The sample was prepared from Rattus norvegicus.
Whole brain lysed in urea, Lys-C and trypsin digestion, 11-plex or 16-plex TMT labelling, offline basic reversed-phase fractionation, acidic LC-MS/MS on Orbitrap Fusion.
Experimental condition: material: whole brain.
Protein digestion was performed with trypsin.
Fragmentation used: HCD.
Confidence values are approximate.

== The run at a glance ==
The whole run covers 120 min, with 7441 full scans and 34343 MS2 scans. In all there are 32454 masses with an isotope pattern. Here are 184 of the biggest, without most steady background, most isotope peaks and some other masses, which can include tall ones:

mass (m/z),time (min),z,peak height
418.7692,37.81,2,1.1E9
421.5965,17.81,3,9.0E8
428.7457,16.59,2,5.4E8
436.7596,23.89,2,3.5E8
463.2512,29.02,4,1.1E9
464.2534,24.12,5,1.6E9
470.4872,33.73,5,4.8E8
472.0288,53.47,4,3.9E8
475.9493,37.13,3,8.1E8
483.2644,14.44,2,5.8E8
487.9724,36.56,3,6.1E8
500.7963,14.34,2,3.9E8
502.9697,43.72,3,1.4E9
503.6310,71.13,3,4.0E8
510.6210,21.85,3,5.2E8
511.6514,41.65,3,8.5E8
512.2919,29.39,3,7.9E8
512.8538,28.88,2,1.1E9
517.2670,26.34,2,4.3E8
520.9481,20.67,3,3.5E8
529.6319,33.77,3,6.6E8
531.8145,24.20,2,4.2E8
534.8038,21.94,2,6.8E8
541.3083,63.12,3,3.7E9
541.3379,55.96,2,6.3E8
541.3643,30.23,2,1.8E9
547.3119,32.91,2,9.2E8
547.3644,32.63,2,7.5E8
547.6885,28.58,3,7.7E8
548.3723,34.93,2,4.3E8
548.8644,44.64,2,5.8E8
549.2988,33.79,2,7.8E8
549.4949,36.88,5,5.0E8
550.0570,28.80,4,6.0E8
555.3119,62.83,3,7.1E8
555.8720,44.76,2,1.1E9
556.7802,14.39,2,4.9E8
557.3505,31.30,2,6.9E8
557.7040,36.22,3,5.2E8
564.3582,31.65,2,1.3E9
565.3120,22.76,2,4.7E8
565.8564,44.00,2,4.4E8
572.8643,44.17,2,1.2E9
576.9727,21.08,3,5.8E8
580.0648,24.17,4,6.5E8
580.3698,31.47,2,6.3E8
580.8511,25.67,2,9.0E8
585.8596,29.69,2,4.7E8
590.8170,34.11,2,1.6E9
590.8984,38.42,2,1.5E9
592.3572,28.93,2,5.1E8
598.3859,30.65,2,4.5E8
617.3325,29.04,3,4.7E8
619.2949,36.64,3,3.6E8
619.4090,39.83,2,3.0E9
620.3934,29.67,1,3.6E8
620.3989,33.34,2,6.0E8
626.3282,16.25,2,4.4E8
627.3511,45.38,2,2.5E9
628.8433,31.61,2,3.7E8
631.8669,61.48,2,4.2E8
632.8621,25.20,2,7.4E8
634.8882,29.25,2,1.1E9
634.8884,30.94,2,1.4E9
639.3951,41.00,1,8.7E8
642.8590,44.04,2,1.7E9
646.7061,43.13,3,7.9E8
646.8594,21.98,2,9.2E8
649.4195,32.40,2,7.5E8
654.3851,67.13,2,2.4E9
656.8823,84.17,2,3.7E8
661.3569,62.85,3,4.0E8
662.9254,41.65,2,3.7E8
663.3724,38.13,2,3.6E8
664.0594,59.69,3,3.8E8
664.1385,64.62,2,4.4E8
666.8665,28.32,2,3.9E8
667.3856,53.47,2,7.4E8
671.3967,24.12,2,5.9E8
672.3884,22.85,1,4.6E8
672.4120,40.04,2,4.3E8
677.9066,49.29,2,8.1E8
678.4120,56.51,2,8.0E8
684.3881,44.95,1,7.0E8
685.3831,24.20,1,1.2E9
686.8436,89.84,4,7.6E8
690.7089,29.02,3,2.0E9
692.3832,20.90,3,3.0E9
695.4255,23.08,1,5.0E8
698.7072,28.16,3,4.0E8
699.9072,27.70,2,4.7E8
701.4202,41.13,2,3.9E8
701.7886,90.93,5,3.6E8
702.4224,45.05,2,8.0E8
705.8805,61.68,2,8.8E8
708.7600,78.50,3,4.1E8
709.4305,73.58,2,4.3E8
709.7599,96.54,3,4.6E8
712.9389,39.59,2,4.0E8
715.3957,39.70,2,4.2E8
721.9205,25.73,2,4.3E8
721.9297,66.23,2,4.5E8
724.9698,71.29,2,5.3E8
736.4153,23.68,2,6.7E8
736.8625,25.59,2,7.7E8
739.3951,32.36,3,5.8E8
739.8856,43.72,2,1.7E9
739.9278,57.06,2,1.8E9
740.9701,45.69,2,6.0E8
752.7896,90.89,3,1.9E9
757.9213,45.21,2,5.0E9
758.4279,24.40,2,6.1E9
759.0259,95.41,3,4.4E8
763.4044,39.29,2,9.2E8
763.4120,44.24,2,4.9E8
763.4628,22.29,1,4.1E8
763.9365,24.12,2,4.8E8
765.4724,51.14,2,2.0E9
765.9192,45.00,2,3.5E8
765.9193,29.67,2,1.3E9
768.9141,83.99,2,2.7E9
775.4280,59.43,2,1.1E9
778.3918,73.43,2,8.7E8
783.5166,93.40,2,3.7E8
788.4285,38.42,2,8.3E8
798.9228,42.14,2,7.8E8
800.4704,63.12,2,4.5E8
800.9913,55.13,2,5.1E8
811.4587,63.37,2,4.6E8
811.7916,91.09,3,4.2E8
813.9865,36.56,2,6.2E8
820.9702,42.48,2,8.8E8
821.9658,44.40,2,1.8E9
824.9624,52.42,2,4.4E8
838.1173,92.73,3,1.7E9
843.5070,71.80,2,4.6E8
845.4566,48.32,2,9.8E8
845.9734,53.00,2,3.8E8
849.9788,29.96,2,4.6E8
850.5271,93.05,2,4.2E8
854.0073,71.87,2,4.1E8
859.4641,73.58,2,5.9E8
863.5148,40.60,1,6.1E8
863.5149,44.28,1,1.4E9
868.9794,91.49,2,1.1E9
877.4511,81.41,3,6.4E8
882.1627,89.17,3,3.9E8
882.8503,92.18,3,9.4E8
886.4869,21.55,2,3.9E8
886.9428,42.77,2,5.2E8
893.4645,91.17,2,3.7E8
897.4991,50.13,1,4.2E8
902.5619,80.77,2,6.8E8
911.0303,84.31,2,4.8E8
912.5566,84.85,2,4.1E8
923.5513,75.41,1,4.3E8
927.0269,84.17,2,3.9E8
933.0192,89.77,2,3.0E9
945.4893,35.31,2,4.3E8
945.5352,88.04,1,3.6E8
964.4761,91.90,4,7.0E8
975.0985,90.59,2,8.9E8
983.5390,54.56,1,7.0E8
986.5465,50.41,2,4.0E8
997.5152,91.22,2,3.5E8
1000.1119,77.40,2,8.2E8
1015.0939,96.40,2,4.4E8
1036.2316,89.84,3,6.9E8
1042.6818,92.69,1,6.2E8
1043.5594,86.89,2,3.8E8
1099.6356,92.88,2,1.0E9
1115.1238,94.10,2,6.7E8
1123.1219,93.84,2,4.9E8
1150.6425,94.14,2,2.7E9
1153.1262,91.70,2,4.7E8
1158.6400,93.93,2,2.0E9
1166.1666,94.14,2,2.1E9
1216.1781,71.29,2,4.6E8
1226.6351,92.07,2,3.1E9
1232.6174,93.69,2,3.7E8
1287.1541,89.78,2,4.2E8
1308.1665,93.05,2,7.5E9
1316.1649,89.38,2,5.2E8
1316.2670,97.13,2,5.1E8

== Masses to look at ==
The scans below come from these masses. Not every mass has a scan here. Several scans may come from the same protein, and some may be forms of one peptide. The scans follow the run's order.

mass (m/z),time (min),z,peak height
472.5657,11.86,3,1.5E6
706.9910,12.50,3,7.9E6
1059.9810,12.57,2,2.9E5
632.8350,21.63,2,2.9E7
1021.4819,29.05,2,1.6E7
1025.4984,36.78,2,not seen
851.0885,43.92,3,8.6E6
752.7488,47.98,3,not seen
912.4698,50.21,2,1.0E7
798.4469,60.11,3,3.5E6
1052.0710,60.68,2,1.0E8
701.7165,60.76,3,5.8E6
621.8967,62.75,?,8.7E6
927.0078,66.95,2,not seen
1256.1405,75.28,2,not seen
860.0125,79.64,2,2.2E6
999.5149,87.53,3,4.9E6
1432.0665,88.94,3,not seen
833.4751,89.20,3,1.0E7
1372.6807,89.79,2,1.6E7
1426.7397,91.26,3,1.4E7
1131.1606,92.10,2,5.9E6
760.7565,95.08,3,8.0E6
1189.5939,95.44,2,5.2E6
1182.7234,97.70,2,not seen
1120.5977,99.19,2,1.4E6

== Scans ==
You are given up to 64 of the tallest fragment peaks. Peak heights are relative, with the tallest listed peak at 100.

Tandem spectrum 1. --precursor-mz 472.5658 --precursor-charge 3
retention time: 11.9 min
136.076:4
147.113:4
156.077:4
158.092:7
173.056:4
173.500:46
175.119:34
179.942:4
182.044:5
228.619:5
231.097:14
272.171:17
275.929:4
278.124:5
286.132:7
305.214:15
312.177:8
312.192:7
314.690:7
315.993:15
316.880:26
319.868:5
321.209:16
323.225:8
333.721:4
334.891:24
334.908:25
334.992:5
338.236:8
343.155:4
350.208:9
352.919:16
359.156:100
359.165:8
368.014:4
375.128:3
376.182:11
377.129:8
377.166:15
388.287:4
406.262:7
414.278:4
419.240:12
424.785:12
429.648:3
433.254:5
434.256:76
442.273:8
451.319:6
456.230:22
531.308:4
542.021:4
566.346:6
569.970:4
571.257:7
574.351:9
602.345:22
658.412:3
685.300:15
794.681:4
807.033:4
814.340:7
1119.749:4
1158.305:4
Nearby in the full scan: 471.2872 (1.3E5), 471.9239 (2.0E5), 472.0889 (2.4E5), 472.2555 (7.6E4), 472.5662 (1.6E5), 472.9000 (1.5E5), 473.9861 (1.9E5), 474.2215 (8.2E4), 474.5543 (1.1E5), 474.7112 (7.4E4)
Possible identities:
1. (+304.21)-EPAEGGDGSHR, 99%
From: Vesicle amine transport 1-like (Vat1l, M0R3N4)
Fragment assignments:
434.256 b1
175.119 y1
456.230 y4
602.345 b3
305.214 tag ion
685.300 y7
574.351 a3
312.177 y2
814.340 y8
158.092 y1-17
571.257 y5
406.262 a1
286.132 y5^2+
228.619 y4^2+
531.308 b2
343.155 y7^2+

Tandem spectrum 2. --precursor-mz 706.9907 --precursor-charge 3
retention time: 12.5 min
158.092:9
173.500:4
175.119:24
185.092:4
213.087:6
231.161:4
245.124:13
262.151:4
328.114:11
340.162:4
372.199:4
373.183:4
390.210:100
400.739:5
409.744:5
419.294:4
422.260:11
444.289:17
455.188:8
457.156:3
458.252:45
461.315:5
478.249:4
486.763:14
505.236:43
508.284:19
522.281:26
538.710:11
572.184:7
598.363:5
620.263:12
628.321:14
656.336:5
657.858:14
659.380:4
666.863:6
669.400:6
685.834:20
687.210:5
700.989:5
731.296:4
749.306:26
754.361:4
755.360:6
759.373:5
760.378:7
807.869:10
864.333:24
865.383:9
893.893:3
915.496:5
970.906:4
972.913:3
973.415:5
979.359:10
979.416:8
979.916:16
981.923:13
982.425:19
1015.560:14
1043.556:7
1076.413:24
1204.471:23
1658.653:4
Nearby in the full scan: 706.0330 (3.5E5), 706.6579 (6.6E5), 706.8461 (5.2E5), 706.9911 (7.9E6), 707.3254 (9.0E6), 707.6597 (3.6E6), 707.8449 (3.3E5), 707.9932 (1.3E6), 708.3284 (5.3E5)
Possible identities:
1. (+304.21)-RPGANDGAPDDEDDGASR, 99%
From: Sodium/calcium exchanger 2 (Slc8a2, P48768)
Fragment assignments:
390.210 y4
458.252 b6^2+
505.236 y5
749.306 y7
522.281 b8^2+
1076.413 y10
864.333 y8
175.119 y1
1204.471 y12
685.834 b11^2+
486.763 b7^2+
1015.560 a8
628.321 b10^2+
245.124 y2-17
620.263 y6
538.710 y10^2+
328.114 internal PDD
979.359 y9
807.869 b13^2+
158.092 y1-17
865.383 b14^2+
455.188 internal PGAND
1043.556 b8
572.184 internal PDDED
213.087 internal PD
669.400 b4-17
700.989 parent-18^3+
598.363 b3-17
461.315 b1
687.210 internal PDDEDD
915.496 b6
400.739 b5^2+
231.161 b1^2+
262.151 y2
731.296 y7-18
478.249 b7-17^2+
185.092 internal PD-28
1658.653 y17
373.183 y4-17
340.162 internal PGAN
372.199 y4-18
457.156 internal PDDE
893.893 b15^2+

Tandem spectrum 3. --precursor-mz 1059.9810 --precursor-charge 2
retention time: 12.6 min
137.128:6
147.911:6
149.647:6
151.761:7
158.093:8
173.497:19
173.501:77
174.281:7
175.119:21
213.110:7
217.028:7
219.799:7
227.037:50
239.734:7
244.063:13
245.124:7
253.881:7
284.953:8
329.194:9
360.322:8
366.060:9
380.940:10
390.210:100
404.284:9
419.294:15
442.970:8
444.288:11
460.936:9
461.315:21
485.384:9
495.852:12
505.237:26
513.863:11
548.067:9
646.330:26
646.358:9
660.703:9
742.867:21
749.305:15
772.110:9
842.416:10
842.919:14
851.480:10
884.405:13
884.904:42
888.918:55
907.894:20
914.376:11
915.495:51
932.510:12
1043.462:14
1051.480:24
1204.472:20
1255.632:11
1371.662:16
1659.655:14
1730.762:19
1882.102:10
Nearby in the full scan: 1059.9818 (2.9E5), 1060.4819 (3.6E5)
The same neutral mass as scan 2, at another charge and at about the same time. Recurring here: that scan's b1, b6, y1, y4, y5, y7 and y12.
Possible identities:
1. (+304.21)-RPGANDGAPDDEDDGASR, 90%
From: Sodium/calcium exchanger 2 (Slc8a2, P48768)
Fragment assignments:
390.210 y4
915.495 b6
505.237 y5
1051.480 parent-17^2+
175.119 y1
461.315 b1
1204.472 y12
749.305 y7
1255.632 b10
158.093 y1-17
245.124 y2-17

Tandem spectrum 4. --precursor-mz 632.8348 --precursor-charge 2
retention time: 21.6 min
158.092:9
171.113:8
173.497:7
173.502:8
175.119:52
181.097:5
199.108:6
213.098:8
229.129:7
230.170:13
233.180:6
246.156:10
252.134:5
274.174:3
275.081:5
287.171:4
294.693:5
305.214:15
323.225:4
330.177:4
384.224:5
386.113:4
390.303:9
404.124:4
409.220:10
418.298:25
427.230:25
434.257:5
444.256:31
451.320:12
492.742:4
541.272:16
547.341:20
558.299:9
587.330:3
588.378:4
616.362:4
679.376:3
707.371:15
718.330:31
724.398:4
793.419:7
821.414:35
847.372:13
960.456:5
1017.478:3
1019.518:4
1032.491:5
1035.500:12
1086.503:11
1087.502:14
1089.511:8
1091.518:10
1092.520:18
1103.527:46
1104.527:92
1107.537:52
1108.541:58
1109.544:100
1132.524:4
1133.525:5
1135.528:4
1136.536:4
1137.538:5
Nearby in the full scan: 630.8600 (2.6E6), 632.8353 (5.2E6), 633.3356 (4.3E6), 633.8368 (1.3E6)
Possible identities:
1. (+304.21)-LEC(+57.02)NPTAR, 99%
From: Rap1 GTPase-activating protein (Rap1gap, A0A8I5ZN32)
Fragment assignments:
175.119 y1
821.414 b4
444.256 y4
718.330 y6
418.298 b1
427.230 y4-17
547.341 b2
541.272 y5-17
305.214 tag ion
707.371 b3
847.372 y7
246.156 y2
390.303 a1
558.299 y5
158.092 y1-17
793.419 a4
229.129 y2-17
1019.518 b6
386.113 internal EC(+57.02)N-18
330.177 y3-17
404.124 internal EC(+57.02)N
679.376 a3

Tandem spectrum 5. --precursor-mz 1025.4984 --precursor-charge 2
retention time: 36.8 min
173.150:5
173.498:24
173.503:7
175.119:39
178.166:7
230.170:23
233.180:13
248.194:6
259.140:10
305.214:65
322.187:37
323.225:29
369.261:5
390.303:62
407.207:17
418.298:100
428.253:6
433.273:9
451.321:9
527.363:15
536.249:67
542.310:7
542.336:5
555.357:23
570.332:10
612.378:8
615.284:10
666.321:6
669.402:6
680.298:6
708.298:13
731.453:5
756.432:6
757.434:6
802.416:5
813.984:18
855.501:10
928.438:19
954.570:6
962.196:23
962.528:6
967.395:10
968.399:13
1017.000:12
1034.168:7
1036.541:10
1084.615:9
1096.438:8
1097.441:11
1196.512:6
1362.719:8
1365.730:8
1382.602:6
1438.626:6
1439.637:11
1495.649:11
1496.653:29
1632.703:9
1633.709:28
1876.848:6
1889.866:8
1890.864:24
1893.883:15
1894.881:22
Possible identities:
1. (+304.21)-IHGGSVVEMQGDEMTR, 90%
From: Isocitrate dehydrogenase [NADP] cytoplasmic (Idh1, P41562)
Fragment assignments:
418.298 b1
536.249 y4
305.214 tag ion
390.303 a1
175.119 y1
555.357 b2
407.207 y3
527.363 a2
708.298 y6
1017.000 parent-17^2+
1495.649 y14
1439.637 y13 isotope
855.501 b6
967.395 y8
259.140 y2-17
1632.703 y15
612.378 b3
1096.438 y9
542.310 b8^2+
669.402 b4
1438.626 y13
954.570 b7
756.432 b5

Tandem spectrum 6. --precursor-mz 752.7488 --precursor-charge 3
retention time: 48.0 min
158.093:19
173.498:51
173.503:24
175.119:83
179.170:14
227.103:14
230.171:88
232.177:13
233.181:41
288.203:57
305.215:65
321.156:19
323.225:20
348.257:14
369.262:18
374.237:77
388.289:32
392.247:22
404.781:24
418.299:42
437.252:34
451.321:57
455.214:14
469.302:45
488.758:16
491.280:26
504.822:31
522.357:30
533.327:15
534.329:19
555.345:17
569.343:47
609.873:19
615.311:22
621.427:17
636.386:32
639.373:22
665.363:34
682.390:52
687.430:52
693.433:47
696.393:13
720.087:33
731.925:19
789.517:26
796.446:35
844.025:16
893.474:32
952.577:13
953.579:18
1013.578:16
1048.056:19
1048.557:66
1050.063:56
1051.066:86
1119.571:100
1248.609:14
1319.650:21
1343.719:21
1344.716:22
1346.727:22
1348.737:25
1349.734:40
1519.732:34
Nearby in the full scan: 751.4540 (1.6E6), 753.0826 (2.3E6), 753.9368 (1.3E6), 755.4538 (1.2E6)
Possible identities:
1. (+304.21)-K(+304.21)AEAEPEVEVEVYR, 99%
From: Uncharacterized protein KIAA0930 homolog (Q4G008)
Fragment assignments:
1119.571 y9
175.119 y1
305.215 tag ion
682.390 b7^2+
569.343 b5^2+
469.302 b3^2+
796.446 b9^2+
1519.732 y13
665.363 y5
437.252 y3
893.474 y7
504.822 b4^2+
404.781 b2^2+
1319.650 y11
321.156 y2-17
731.925 b8^2+
158.093 y1-17
369.262 b1^2+
455.214 internal EPEV
1248.609 y10

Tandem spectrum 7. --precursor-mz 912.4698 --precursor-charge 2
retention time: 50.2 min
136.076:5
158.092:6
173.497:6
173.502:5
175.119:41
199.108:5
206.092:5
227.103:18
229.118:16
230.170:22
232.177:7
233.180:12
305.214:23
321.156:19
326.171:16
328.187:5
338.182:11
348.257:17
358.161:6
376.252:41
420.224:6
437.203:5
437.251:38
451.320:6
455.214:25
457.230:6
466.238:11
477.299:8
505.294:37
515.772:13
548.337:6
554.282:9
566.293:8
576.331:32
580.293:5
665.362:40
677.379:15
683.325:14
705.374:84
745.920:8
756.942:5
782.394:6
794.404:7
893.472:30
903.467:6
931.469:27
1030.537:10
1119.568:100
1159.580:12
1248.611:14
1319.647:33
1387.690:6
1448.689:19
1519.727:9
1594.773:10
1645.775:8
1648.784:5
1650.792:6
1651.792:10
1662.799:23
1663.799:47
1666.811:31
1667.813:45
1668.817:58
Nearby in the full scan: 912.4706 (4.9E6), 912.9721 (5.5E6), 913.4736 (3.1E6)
Against scan 6, this peptide measures about 432.30 Da lighter. The peaks in common include that scan's y1, y3, y5, y7, y9, y10 and y11.
Possible identities:
1. (+304.21)-AEAEPEVEVEVYR, 99%
From: Uncharacterized protein KIAA0930 homolog (Q4G008)
Fragment assignments:
1119.568 y9
705.374 b4
376.252 b1
175.119 y1
665.362 y5
437.251 y3
505.294 b2
1319.647 y11
576.331 b3
893.472 y7
931.469 b6
455.214 internal EPEV
305.214 tag ion
321.156 y2-17
1448.689 y12
227.103 internal EP
348.257 a1
229.118 internal EV
326.171 internal PEV
677.379 a4
1248.611 y10
683.325 internal PEVEVE
1159.580 b8
338.182 y2
1030.537 b7
554.282 internal PEVEV
566.293 y4
477.299 a2
794.404 y6
158.092 y1-17
1387.690 b10
903.467 parent-18^2+
548.337 a3
457.230 internal EVEV
420.224 y3-17
358.161 internal EVE
199.108 internal EP-28
328.187 internal VEV
136.076 Imm-Y

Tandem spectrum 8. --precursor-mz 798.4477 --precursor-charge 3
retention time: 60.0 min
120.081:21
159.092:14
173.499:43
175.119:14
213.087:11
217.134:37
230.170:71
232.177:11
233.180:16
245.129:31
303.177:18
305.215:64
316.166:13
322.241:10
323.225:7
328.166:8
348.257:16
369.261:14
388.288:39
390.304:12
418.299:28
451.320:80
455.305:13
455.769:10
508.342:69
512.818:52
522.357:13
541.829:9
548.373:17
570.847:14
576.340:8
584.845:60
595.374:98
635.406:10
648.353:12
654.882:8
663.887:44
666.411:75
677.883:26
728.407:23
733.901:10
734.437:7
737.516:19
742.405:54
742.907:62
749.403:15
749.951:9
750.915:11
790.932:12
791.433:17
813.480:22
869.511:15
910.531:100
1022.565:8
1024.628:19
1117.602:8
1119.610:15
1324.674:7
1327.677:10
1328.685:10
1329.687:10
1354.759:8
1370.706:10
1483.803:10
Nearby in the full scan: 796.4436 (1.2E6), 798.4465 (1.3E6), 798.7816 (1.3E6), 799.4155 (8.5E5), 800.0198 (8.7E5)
Possible identities:
1. (+304.21)-K(+304.21)TADGSWEPFASGK(+304.21), 99%
From: Transthyretin (Ttr, P02767)
Fragment assignments:
910.531 y6
595.374 y3
451.320 y1
666.411 y4
508.342 y2
305.215 tag ion
742.907 b8^2+ isotope
584.845 b6^2+
742.405 b8^2+
512.818 b4^2+
217.134 internal PF-28
245.129 internal PF
677.883 b7^2+
813.480 y5
120.081 Imm-F
737.516 b1
1024.628 b4
791.433 b9^2+ isotope
159.092 Imm-W
369.261 b1^2+
316.166 internal PFA
455.305 b3^2+
790.932 b9^2+
1483.803 b8
455.769 y6^2+
1354.759 b7

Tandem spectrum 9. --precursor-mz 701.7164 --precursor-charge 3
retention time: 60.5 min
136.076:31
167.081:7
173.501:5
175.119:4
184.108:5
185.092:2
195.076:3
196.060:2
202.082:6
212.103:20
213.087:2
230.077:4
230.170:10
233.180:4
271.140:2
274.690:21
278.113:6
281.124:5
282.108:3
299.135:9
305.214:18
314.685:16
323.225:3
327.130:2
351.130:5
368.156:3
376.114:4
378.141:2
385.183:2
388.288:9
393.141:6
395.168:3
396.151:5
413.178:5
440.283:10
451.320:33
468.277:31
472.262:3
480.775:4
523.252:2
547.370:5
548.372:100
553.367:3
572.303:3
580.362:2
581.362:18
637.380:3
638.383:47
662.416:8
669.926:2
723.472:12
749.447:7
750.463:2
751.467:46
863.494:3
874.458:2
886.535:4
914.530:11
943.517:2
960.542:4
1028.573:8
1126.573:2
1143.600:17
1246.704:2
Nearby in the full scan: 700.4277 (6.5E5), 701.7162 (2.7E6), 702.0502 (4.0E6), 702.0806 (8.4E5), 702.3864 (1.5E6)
Possible identities:
1. (+304.21)-YLGLYNDPNSNPK(+304.21), 99%
From: Solute carrier family 25 member 12 (Slc25a12, A0A8W1B2M1)
Fragment assignments:
548.372 y2
638.383 b3
751.467 b4
451.320 y1
468.277 b1
136.076 Imm-Y
274.690 y2^2+
212.103 internal PN
581.362 b2
305.214 tag ion
1143.600 b7
723.472 a4
914.530 b5
440.283 a1
299.135 internal PNS
1028.573 b6
662.416 y3
749.447 y4
202.082 internal NS
393.141 internal YND
278.113 internal YN
413.178 internal PNSN
184.108 internal PN-28
281.124 internal PNS-18
960.542 y6
886.535 a5
480.775 y6^2+
230.077 internal ND
553.367 a2
472.262 y6-17^2+
863.494 y5
185.092 internal DP-28
943.517 y6-17
213.087 internal DP
327.130 internal NDP
1126.573 b7-17

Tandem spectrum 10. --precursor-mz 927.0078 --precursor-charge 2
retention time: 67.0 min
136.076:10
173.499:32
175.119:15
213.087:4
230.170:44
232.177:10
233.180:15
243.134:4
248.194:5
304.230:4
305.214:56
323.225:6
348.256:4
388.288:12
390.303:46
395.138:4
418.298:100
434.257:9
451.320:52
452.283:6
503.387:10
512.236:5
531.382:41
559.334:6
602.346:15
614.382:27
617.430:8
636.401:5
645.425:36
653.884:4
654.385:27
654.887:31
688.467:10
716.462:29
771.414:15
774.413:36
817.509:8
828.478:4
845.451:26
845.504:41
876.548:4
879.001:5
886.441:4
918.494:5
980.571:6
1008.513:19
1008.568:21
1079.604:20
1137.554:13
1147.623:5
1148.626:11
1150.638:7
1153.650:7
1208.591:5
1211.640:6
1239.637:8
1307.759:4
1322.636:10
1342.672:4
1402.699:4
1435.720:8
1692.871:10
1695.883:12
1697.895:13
Possible identities:
1. (+304.21)-LINAEYAC(+57.02)YK(+304.21), 99%
From: Rap1 GTPase-activating protein (Rap1gap, A0A8I5ZN32)
Fragment assignments:
418.298 b1
305.214 tag ion
451.320 y1
390.303 a1
845.504 b5
531.382 b2
774.413 y3
645.425 b3
716.462 b4
614.382 y2
845.451 y4
1008.568 b6
1079.604 b7
1008.513 y5
1137.554 y6
503.387 a2
136.076 Imm-Y
688.467 a4
1322.636 y8
1435.720 y9
817.509 a5
1239.637 b8
617.430 a3
980.571 a6
1211.640 a8
918.494 parent-17^2+
1208.591 y7
1402.699 b9
395.138 internal YAC(+57.02)
828.478 b5-17

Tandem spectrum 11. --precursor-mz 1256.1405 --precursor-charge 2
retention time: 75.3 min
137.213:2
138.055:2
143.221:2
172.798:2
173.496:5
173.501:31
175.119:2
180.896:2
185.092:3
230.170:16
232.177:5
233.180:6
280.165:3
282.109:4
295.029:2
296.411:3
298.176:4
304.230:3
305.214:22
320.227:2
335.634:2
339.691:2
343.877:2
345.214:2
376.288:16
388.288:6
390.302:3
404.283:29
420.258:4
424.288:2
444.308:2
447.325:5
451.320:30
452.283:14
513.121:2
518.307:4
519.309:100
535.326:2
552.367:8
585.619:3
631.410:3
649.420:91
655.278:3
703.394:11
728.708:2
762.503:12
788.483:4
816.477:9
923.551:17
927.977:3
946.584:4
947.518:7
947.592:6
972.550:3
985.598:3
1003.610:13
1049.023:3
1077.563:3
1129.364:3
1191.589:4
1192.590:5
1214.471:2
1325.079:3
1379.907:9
Possible identities:
1. (+304.21)-VDPSLMEDSDDGPSLPTK(+304.21), 99%
From: Protein RER1 (Rer1, Q498C8)
Fragment assignments:
519.309 b2
649.420 y3
451.320 y1
404.283 b1
305.214 tag ion
376.288 a1
1003.610 y7
762.503 y4
703.394 b4
816.477 b5
552.367 y2
947.518 b6
1192.590 b8 isotope
298.176 internal PSL
1191.589 b8
788.483 a5
946.584 y6
631.410 y3-18
280.165 internal PSL-18
985.598 y7-18
185.092 internal PS

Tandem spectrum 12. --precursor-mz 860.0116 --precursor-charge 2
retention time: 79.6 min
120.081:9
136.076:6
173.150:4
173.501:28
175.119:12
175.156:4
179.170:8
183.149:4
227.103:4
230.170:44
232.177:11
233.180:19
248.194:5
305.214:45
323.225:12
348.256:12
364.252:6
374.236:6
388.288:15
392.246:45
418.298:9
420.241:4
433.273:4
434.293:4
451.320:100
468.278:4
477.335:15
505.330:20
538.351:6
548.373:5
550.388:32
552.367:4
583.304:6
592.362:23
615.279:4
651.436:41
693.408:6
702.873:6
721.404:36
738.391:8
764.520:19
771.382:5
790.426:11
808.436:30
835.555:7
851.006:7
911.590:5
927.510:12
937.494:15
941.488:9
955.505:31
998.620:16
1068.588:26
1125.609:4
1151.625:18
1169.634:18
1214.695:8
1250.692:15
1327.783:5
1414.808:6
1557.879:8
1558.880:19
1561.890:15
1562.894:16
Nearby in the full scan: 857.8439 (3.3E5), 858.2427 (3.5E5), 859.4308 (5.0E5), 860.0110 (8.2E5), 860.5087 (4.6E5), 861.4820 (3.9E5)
Possible identities:
1. (+304.21)-SISESFLTVK(+304.21), 99%
From: protein-serine/threonine phosphatase (Ssh2, A0ABK0L091)
Fragment assignments:
451.320 y1
305.214 tag ion
392.246 b1
651.436 y3
721.404 b4
550.388 y2
955.505 b6
808.436 b5
1068.588 b7
592.362 b3
505.330 b2
764.520 y4
1169.634 b8
1151.625 b8-18
998.620 y6
477.335 a2
1250.692 b9-18
937.494 b6-18
927.510 a6
790.426 b5-18
120.081 Imm-F
1214.695 y8
851.006 parent-18^2+
693.408 a4
364.252 a1
1327.783 y9
911.590 y5
434.293 y1-17

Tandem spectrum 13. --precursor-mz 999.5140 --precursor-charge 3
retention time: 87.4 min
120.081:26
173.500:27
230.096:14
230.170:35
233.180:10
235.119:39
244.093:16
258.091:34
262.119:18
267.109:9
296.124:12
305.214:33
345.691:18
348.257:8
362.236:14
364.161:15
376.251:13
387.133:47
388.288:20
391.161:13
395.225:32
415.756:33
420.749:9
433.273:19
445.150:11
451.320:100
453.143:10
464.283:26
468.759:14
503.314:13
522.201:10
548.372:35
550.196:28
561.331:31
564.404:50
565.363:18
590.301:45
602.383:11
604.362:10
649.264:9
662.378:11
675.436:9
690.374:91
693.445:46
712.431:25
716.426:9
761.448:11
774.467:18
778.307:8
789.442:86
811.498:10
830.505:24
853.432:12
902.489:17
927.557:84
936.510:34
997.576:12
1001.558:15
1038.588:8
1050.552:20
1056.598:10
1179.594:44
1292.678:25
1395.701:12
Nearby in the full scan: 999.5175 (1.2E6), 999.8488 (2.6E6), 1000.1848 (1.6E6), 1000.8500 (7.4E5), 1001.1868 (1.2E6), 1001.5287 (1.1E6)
Possible identities:
1. (+304.21)-GAQEVFNELPC(+57.02)EYVEPHELK(+304.21), 99%
From: Alpha-aminoadipic semialdehyde synthase, mitochondrial (Aass, A2VCW9)
Fragment assignments:
451.320 y1
690.374 b4
789.442 b5
927.557 y5
564.404 y2
387.133 internal PC(+57.02)E
693.445 y3
1179.594 b8
235.119 internal PH
258.091 internal PC(+57.02)
936.510 b6
305.214 tag ion
415.756 y4^2+
561.331 b3
550.196 internal PC(+57.02)EY
464.283 y5^2+
120.081 Imm-F
1292.678 b9
830.505 y4
1050.552 b7
433.273 b2
262.119 internal FN
244.093 internal NE
364.161 internal EPH
362.236 b1
230.096 internal PC(+57.02)-28
391.161 internal FNE
761.448 a5
662.378 a4
1056.598 y6
453.143 internal C(+57.02)EY
675.436 y3-18
267.109 internal HE
649.264 internal PC(+57.02)EYV
778.307 internal PC(+57.02)EYVE
1038.588 y6-18

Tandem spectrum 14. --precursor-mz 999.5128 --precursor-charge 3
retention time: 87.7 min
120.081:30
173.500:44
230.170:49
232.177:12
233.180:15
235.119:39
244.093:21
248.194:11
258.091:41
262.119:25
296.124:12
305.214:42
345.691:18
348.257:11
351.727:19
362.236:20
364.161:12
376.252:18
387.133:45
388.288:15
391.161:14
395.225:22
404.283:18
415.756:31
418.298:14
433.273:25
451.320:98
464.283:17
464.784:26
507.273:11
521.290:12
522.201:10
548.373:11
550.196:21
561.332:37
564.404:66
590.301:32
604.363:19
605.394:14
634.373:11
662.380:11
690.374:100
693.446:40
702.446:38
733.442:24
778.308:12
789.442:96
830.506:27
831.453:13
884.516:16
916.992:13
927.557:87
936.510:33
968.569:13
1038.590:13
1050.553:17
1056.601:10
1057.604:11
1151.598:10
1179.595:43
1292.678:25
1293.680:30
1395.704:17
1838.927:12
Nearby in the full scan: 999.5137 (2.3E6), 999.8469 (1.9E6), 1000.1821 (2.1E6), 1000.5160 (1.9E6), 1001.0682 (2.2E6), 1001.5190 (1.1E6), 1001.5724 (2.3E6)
Same precursor as scan 13 and at about the same time. Shared peaks include that scan's y1, y2, y3, y4, y4^2+, y5, y5^2+ and y6.
Possible identities:
1. (+304.21)-GAQEVFNELPC(+57.02)EYVEPHELK(+304.21), 99%
From: Alpha-aminoadipic semialdehyde synthase, mitochondrial (Aass, A2VCW9)
Fragment assignments:
690.374 b4
451.320 y1
789.442 b5
927.557 y5
564.404 y2
387.133 internal PC(+57.02)E
1179.595 b8
305.214 tag ion
258.091 internal PC(+57.02)
693.446 y3
235.119 internal PH
561.332 b3
936.510 b6
415.756 y4^2+
120.081 Imm-F
1293.680 b9 isotope
830.506 y4
262.119 internal FN
1292.678 b9
433.273 b2
550.196 internal PC(+57.02)EY
244.093 internal NE
362.236 b1
464.283 y5^2+
1050.553 b7
391.161 internal FNE
1038.590 y6-18
778.308 internal PC(+57.02)EYVE
364.161 internal EPH
662.380 a4
1057.604 y6 isotope
1056.601 y6
1151.598 a8

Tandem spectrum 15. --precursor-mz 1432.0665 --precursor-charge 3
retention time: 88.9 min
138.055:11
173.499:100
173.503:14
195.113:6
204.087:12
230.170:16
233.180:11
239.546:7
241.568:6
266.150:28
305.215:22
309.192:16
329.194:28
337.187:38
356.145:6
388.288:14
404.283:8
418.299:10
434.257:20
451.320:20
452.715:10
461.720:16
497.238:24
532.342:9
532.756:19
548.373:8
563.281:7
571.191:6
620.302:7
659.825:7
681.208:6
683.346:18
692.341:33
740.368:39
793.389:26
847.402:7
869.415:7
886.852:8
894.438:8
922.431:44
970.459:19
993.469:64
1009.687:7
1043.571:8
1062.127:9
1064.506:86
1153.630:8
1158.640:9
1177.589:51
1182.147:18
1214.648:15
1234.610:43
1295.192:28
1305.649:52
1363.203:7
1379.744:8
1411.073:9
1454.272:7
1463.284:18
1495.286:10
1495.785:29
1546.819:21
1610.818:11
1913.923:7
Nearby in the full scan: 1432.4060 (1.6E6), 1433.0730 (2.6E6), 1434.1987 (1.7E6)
Possible identities:
1. (+304.21)-EEETEAAIGAPPAAPEGPETK(+304.21)PVLM(+15.99)ALTEGPGAEGPR, 90%
From: Transcription intermediary factor 1-beta (Trim28, O08629)
Fragment assignments:
1064.506 b7
993.469 b6
1305.649 b10
1177.589 b8
922.431 b5
1234.610 b9
740.368 y8
337.187 internal APPA
692.341 b3
1495.785 y27^2+ isotope
329.194 y3
266.150 internal APP
793.389 b4
305.215 tag ion
1546.819 y16-64
434.257 b1
970.459 y10
1463.284 y27-64^2+
683.346 y7
1610.818 y16
1495.286 y27^2+
894.438 a5
563.281 internal PPAAPE
869.415 y9
195.113 internal PP

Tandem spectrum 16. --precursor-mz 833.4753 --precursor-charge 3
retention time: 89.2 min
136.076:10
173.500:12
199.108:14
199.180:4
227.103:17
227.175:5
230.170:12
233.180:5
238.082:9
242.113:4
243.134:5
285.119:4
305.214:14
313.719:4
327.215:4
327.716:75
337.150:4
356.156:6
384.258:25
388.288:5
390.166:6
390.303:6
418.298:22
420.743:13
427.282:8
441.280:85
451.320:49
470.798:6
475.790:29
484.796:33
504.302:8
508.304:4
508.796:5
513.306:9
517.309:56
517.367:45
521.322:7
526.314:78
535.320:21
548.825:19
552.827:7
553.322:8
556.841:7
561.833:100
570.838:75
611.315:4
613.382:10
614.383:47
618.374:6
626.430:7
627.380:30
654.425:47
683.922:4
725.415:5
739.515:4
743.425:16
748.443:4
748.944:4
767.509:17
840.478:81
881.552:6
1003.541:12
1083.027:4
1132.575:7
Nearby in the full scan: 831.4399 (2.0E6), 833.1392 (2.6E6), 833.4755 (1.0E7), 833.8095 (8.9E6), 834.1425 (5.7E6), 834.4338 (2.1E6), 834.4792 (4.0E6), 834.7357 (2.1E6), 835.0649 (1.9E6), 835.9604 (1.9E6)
Possible identities:
1. (+304.21)-LVHINSTALLEYPEYK(+304.21), 99%
From: FAST kinase domain-containing protein 4 (Tbrg4, Q5M9G9)
Fragment assignments:
561.833 b8-18^2+
441.280 b5^2+
840.478 y4
526.314 b7-18^2+
327.716 b3^2+
570.838 b8^2+
451.320 y1
614.383 y2
654.425 b3
517.367 b2
484.796 b6^2+
627.380 b9^2+
475.790 b6-18^2+
384.258 b4^2+
418.298 b1
535.320 b7^2+
227.103 internal PE
767.509 b4
743.425 y3
305.214 tag ion
199.108 internal PE-28
420.743 y4^2+
1003.541 y5
136.076 Imm-Y
626.430 a3
1132.575 y6
881.552 b5
618.374 b9-18^2+
390.303 a1
390.166 internal EYP
725.415 y3-18
227.175 internal LL
243.134 internal LE
748.944 b11^2+ isotope
683.922 b10^2+
199.180 internal LL-28
739.515 a4
748.443 b11^2+

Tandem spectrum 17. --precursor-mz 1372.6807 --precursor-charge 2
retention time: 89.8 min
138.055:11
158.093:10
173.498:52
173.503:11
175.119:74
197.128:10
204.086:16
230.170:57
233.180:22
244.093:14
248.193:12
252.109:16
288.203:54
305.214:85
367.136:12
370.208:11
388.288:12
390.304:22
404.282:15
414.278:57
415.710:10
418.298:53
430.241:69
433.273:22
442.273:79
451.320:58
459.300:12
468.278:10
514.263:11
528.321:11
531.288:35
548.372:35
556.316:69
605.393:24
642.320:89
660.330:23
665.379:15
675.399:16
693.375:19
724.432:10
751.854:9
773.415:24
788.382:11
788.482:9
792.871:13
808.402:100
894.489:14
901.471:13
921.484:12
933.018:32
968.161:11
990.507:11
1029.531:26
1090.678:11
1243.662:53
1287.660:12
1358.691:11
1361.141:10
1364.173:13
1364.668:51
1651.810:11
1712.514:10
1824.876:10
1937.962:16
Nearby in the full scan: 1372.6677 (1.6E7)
Possible identities:
1. (+304.21)-HNHDLSSYQDTIQQLENELR, 99%
From: Neurofilament medium polypeptide (Nefm, P12839)
Fragment assignments:
808.402 b4
642.320 y5-18
305.214 tag ion
442.273 b1
175.119 y1
556.316 b2
414.278 a1
288.203 y2
1243.662 y10
531.288 y4
1029.531 y8
773.415 y6
660.330 y5
693.375 b3
252.109 internal NH
665.379 a3
244.093 internal QD
1364.173 parent-17^2+
792.871 b11-18^2+
901.471 y7
921.484 b5
367.136 internal NHD
1358.691 y11
514.263 y4-17
370.208 internal IQQ
528.321 a2
990.507 b6-18
158.093 y1-17

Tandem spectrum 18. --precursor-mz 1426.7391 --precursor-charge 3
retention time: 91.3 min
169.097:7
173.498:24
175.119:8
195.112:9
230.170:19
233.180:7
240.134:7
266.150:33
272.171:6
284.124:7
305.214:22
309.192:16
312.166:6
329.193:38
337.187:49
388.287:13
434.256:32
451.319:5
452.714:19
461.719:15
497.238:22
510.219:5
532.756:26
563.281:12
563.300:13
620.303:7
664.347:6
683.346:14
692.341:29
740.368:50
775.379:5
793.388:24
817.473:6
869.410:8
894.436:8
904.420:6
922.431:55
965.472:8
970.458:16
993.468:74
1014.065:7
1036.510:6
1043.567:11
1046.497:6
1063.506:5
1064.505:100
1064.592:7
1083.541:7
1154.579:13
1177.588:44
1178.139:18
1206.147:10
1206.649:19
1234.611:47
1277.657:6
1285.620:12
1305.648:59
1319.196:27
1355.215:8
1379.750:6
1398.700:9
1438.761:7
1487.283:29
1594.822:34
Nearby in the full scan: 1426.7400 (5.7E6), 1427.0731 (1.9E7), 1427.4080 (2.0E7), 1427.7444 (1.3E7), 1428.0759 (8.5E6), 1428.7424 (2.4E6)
Compared with scan 15, this peptide measures about 15.98 Da lighter. The peaks in common include that scan's b8, b9, b10, y3, y7, y8, y9 and y10. Moved by the same mass, divided by the ion's charge: that scan's y16 to 1594.822, y27^2+ to 1487.283.
Possible identities:
1. (+304.21)-EEETEAAIGAPPAAPEGPETK(+304.21)PVLMALTEGPGAEGPR, 99%
From: Transcription intermediary factor 1-beta (Trim28, O08629)
Fragment assignments:
1064.505 b7
993.468 b6
1305.648 b10
922.431 b5
740.368 y8
337.187 internal APPA
1234.611 b9
1177.588 b8
329.193 y3
1594.822 y16
266.150 internal APP
434.256 b1
1487.283 y27^2+
692.341 b3
1319.196 y23^2+
793.388 b4
305.214 tag ion
1206.649 y21^2+ isotope
970.458 y10
683.346 y7
1154.579 y12
563.300 b2
1285.620 y13
563.281 internal PPAAPE
1206.147 y21^2+
1398.700 y14
195.112 internal PP
965.472 a6
175.119 y1
869.410 y9
894.436 a5
169.097 internal AP
240.134 internal PAA
284.124 internal PEG
1083.541 y11
1014.065 y17^2+
1064.592 y18^2+
1438.761 y26^2+
272.171 y2
1046.497 b7-18
1277.657 a10
1036.510 a7
664.347 a3
904.420 b5-18
312.166 y3-17
775.379 b4-18
510.219 internal PEGPE

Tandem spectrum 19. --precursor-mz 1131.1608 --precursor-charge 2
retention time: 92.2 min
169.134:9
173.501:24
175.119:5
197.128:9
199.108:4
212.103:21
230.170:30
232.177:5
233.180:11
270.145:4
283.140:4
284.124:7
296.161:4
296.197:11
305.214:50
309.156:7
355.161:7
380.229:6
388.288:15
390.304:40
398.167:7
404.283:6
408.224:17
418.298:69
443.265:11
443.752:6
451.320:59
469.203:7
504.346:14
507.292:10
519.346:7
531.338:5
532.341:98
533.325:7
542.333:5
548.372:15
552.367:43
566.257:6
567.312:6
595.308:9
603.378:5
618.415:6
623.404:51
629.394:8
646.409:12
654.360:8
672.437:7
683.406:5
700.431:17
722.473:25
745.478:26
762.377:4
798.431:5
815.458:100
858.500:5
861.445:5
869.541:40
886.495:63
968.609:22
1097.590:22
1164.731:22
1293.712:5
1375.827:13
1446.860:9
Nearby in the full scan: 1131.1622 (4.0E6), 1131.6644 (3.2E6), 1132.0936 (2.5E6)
Possible identities:
1. (+304.21)-LNPADAPNPVVFVATK(+304.21), 99%
From: Metastasis-associated gene family, member 2 (Mta2, B2GV01)
Fragment assignments:
815.458 b5
532.341 b2
418.298 b1
886.495 b6
451.320 y1
623.404 y3
305.214 tag ion
552.367 y2
869.541 y5
390.304 a1
722.473 y4
1097.590 b8
968.609 y6
1164.731 y8
212.103 internal NP
700.431 b4
408.224 internal PNPV
504.346 a2
1375.827 y10
443.265 internal PVVF
296.197 internal PVV
507.292 internal PNPVV
169.134 internal PV-28
197.128 internal PV
1446.860 y11
654.360 internal PNPVVF
629.394 b3
672.437 a4
284.124 internal PAD
309.156 internal PNP
355.161 internal PADA
398.167 internal NPAD
566.257 internal PADAPN
1293.712 b10
798.431 b5-17
542.333 internal PVVFV
683.406 b4-17
858.500 a6
283.140 internal NPA

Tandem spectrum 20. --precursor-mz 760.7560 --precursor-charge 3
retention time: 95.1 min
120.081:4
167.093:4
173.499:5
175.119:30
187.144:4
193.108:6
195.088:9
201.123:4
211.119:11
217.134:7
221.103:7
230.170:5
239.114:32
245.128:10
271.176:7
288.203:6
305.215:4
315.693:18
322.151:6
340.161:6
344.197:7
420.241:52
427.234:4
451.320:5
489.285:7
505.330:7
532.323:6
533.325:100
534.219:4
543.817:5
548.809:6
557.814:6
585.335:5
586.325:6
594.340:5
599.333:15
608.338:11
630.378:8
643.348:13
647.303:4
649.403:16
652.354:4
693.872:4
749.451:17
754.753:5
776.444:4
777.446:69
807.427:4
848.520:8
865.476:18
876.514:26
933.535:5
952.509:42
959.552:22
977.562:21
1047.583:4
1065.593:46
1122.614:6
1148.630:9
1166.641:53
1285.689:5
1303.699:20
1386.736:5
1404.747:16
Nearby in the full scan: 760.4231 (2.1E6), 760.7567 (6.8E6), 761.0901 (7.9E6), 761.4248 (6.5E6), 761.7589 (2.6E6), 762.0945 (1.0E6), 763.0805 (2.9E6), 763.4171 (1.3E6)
Possible identities:
1. (+304.21)-DLPFVTHTLSSEFTILR, 99%
From: Opposite strand transcription unit to Stag3 (Castor2, A6J0K8)
Fragment assignments:
533.325 b2
777.446 b4
1166.641 y10
420.241 b1
1065.593 y9
952.509 y8
239.114 internal TH
175.119 y1
876.514 b5
959.552 b6-18
977.562 b6
1303.699 y11
865.476 y7
749.451 a4
649.403 y5
1404.747 y12
599.333 b8-18^2+
643.348 y11-18^2+
211.119 internal TH-28
608.338 b8^2+
245.128 internal PF
1148.630 y10-18
848.520 a5
630.378 b3
505.330 a2
344.197 internal PFV
221.103 internal TH-18
271.176 y2-17
217.134 internal PF-28
557.814 b7^2+
340.161 internal THT
288.203 y2
548.809 b7-18^2+
322.151 internal THT-18
754.753 parent-18^3+
1285.689 y11-18
1386.736 y12-18
201.123 internal VT
120.081 Imm-F
807.427 b12-18^2+
305.215 tag ion
693.872 y12-18^2+
652.354 y11^2+
1047.583 y9-18

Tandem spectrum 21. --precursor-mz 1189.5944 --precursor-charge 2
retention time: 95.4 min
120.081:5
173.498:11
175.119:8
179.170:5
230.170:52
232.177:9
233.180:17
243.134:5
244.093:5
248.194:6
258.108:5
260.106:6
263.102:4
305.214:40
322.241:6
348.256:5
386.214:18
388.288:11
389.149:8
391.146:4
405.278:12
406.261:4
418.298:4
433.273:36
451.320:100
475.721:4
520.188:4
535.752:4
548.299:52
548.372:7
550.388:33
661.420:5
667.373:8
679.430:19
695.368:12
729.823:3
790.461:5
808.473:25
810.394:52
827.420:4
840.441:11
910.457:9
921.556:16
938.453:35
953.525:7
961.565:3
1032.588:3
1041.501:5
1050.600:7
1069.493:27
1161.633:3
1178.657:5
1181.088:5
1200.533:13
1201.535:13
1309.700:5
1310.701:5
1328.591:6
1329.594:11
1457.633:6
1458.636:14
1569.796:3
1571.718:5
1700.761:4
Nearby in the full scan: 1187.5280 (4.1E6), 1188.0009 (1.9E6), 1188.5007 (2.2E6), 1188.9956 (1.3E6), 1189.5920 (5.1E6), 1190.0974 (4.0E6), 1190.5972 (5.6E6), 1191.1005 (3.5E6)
Possible identities:
1. (+304.21)-QDFDQMMQEIEEVK(+304.21), 99%
From: Proton-coupled zinc antiporter SLC30A9, mitochondrial (Slc30a9, A0A8I5ZUD8)
Fragment assignments:
451.320 y1
548.299 b2
810.394 b4
305.214 tag ion
433.273 b1
938.453 b5
550.388 y2
1069.493 b6
808.473 y4
679.430 y3
921.556 y5
1201.535 b7 isotope
1200.533 b7
405.278 a1
695.368 b3
910.457 a5
667.373 a3
389.149 internal MQE
1050.600 y6
260.106 internal QM
1457.633 b9
1328.591 b8
1181.088 parent-17^2+
1041.501 a6
1310.701 y8 isotope
790.461 y4-18
244.093 internal DQ
1178.657 y7
258.108 internal QE
243.134 internal EI
120.081 Imm-F
1309.700 y8
661.420 y3-18
391.146 internal QMM
263.102 internal DF
520.188 internal MMQE
1161.633 y7-17
1032.588 y6-18

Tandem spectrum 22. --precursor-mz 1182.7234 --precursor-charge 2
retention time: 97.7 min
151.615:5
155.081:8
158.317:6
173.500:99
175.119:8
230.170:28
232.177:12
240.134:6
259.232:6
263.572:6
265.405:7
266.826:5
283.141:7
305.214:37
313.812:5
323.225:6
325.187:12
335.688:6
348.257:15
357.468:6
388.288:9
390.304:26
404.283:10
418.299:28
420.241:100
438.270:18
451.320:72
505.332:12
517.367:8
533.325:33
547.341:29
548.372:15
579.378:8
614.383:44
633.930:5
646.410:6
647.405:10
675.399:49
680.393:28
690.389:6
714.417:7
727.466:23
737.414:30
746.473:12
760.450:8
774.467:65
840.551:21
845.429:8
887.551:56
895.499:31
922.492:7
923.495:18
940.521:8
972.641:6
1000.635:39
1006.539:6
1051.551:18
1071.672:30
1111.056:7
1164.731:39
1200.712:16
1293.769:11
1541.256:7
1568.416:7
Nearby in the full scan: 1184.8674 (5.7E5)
Possible identities:
1. (+304.21)-IEQVILAEPGAVLLYK(+304.21), 99%
From: Conserved oligomeric Golgi complex subunit 6 (Cog6, Q68FP9)
Fragment assignments:
451.320 y1
774.467 b4
887.551 b5
675.399 b3
614.383 y2
1164.731 y8
1000.635 b6
305.214 tag ion
1071.672 b7
547.341 b2
418.299 b1
390.304 a1
727.466 y3
840.551 y4
438.270 internal PGAVL
1200.712 b8
746.473 a4
325.187 internal PGAV
1293.769 y9
647.405 a3
155.081 internal PG
972.641 a6

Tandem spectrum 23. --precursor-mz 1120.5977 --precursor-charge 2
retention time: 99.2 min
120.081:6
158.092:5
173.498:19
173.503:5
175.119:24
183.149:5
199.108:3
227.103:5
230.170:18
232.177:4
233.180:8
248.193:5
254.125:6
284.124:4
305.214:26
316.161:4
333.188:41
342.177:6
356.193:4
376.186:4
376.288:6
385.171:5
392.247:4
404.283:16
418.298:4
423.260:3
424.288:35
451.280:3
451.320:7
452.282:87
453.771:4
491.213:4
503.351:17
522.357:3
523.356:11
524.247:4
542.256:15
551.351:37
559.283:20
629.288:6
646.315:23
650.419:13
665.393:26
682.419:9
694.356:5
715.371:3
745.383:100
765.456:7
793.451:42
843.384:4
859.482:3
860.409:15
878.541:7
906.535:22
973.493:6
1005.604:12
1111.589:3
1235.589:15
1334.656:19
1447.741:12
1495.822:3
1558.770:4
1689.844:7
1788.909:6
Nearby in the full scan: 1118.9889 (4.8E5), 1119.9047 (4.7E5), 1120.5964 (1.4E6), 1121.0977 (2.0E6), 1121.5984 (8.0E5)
Possible identities:
1. (+304.21)-FVNQIVDFLDVSPEGTR, 99%
From: Matrilin-4 (Matn4_predicted, A6JX79)
Fragment assignments:
745.383 y7
452.282 b1
793.451 b4
333.188 y3
551.351 b2
424.288 a1
305.214 tag ion
665.393 b3
175.119 y1
646.315 y6
906.535 b5
559.283 y5
1334.656 y12
542.256 y5-17
860.409 y8
1235.589 y11
1447.741 y13
1005.604 b6
523.356 a2
765.456 a4
878.541 a5
1689.844 y15
973.493 y9
1788.909 y16
120.081 Imm-F
629.288 y6-17
342.177 internal VNQ
227.103 internal PE
385.171 internal PEGT
158.092 y1-17
284.124 internal PEG
316.161 y3-17
843.384 y8-17
491.213 internal DFLD
1558.770 y14-17
376.186 internal DFL
356.193 internal NQI
1495.822 b10
715.371 y13-18^2+
199.108 internal PE-28
1111.589 parent-18^2+

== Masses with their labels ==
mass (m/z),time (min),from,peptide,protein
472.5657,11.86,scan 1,(+304.21)-EPAEGGDGSHR,Vat1l
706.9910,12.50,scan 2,(+304.21)-RPGANDGAPDDEDDGASR,Slc8a2
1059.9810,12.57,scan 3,(+304.21)-RPGANDGAPDDEDDGASR,Slc8a2
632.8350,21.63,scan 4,(+304.21)-LEC(+57.02)NPTAR,Rap1gap
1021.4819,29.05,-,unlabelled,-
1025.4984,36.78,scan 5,(+304.21)-IHGGSVVEMQGDEMTR,Idh1
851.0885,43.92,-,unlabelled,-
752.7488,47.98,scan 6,(+304.21)-K(+304.21)AEAEPEVEVEVYR,Uncharacterized protein KIAA0930 homolog (Q4G008)
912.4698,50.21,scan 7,(+304.21)-AEAEPEVEVEVYR,Uncharacterized protein KIAA0930 homolog (Q4G008)
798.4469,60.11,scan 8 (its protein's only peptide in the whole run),(+304.21)-K(+304.21)TADGSWEPFASGK(+304.21),Ttr (rests on one peptide)
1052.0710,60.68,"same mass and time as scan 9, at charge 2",(+304.21)-YLGLYNDPNSNPK(+304.21),Slc25a12
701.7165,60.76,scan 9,(+304.21)-YLGLYNDPNSNPK(+304.21),Slc25a12
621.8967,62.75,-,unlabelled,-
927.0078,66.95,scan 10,(+304.21)-LINAEYAC(+57.02)YK(+304.21),Rap1gap
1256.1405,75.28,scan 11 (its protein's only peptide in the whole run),(+304.21)-VDPSLMEDSDDGPSLPTK(+304.21),Rer1 (rests on one peptide)
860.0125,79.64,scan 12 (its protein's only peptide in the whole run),(+304.21)-SISESFLTVK(+304.21),Ssh2 (rests on one peptide)
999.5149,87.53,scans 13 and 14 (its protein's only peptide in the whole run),(+304.21)-GAQEVFNELPC(+57.02)EYVEPHELK(+304.21),Aass (rests on one peptide)
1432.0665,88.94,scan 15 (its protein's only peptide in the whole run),(+304.21)-EEETEAAIGAPPAAPEGPETK(+304.21)PVLM(+15.99)ALTEGPGAEGPR,Trim28 (rests on one peptide)
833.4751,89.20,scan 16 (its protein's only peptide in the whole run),(+304.21)-LVHINSTALLEYPEYK(+304.21),Tbrg4 (rests on one peptide)
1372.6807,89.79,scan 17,(+304.21)-HNHDLSSYQDTIQQLENELR,Nefm
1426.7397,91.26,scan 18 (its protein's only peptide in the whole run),(+304.21)-EEETEAAIGAPPAAPEGPETK(+304.21)PVLMALTEGPGAEGPR,Trim28 (rests on one peptide)
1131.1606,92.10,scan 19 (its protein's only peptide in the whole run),(+304.21)-LNPADAPNPVVFVATK(+304.21),Mta2 (rests on one peptide)
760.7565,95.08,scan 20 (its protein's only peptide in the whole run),(+304.21)-DLPFVTHTLSSEFTILR,Castor2 (rests on one peptide)
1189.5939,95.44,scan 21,(+304.21)-QDFDQMMQEIEEVK(+304.21),Slc30a9
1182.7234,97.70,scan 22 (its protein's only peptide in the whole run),(+304.21)-IEQVILAEPGAVLLYK(+304.21),Cog6 (rests on one peptide)
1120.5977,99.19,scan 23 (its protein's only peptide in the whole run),(+304.21)-FVNQIVDFLDVSPEGTR,Matrilin-4 (A6JX79) (rests on one peptide)

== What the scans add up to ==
- Scans 4 and 10: 2 peptides of Rap1 GTPase-activating protein (Rap1gap, A0A8I5ZN32). These scans cover residues 145-152 and 433-442 of its 753 residues.
- Scans 6 and 7: 2 peptides of Uncharacterized protein KIAA0930 homolog (Q4G008). These scans cover residues 72-85 of its 404 residues.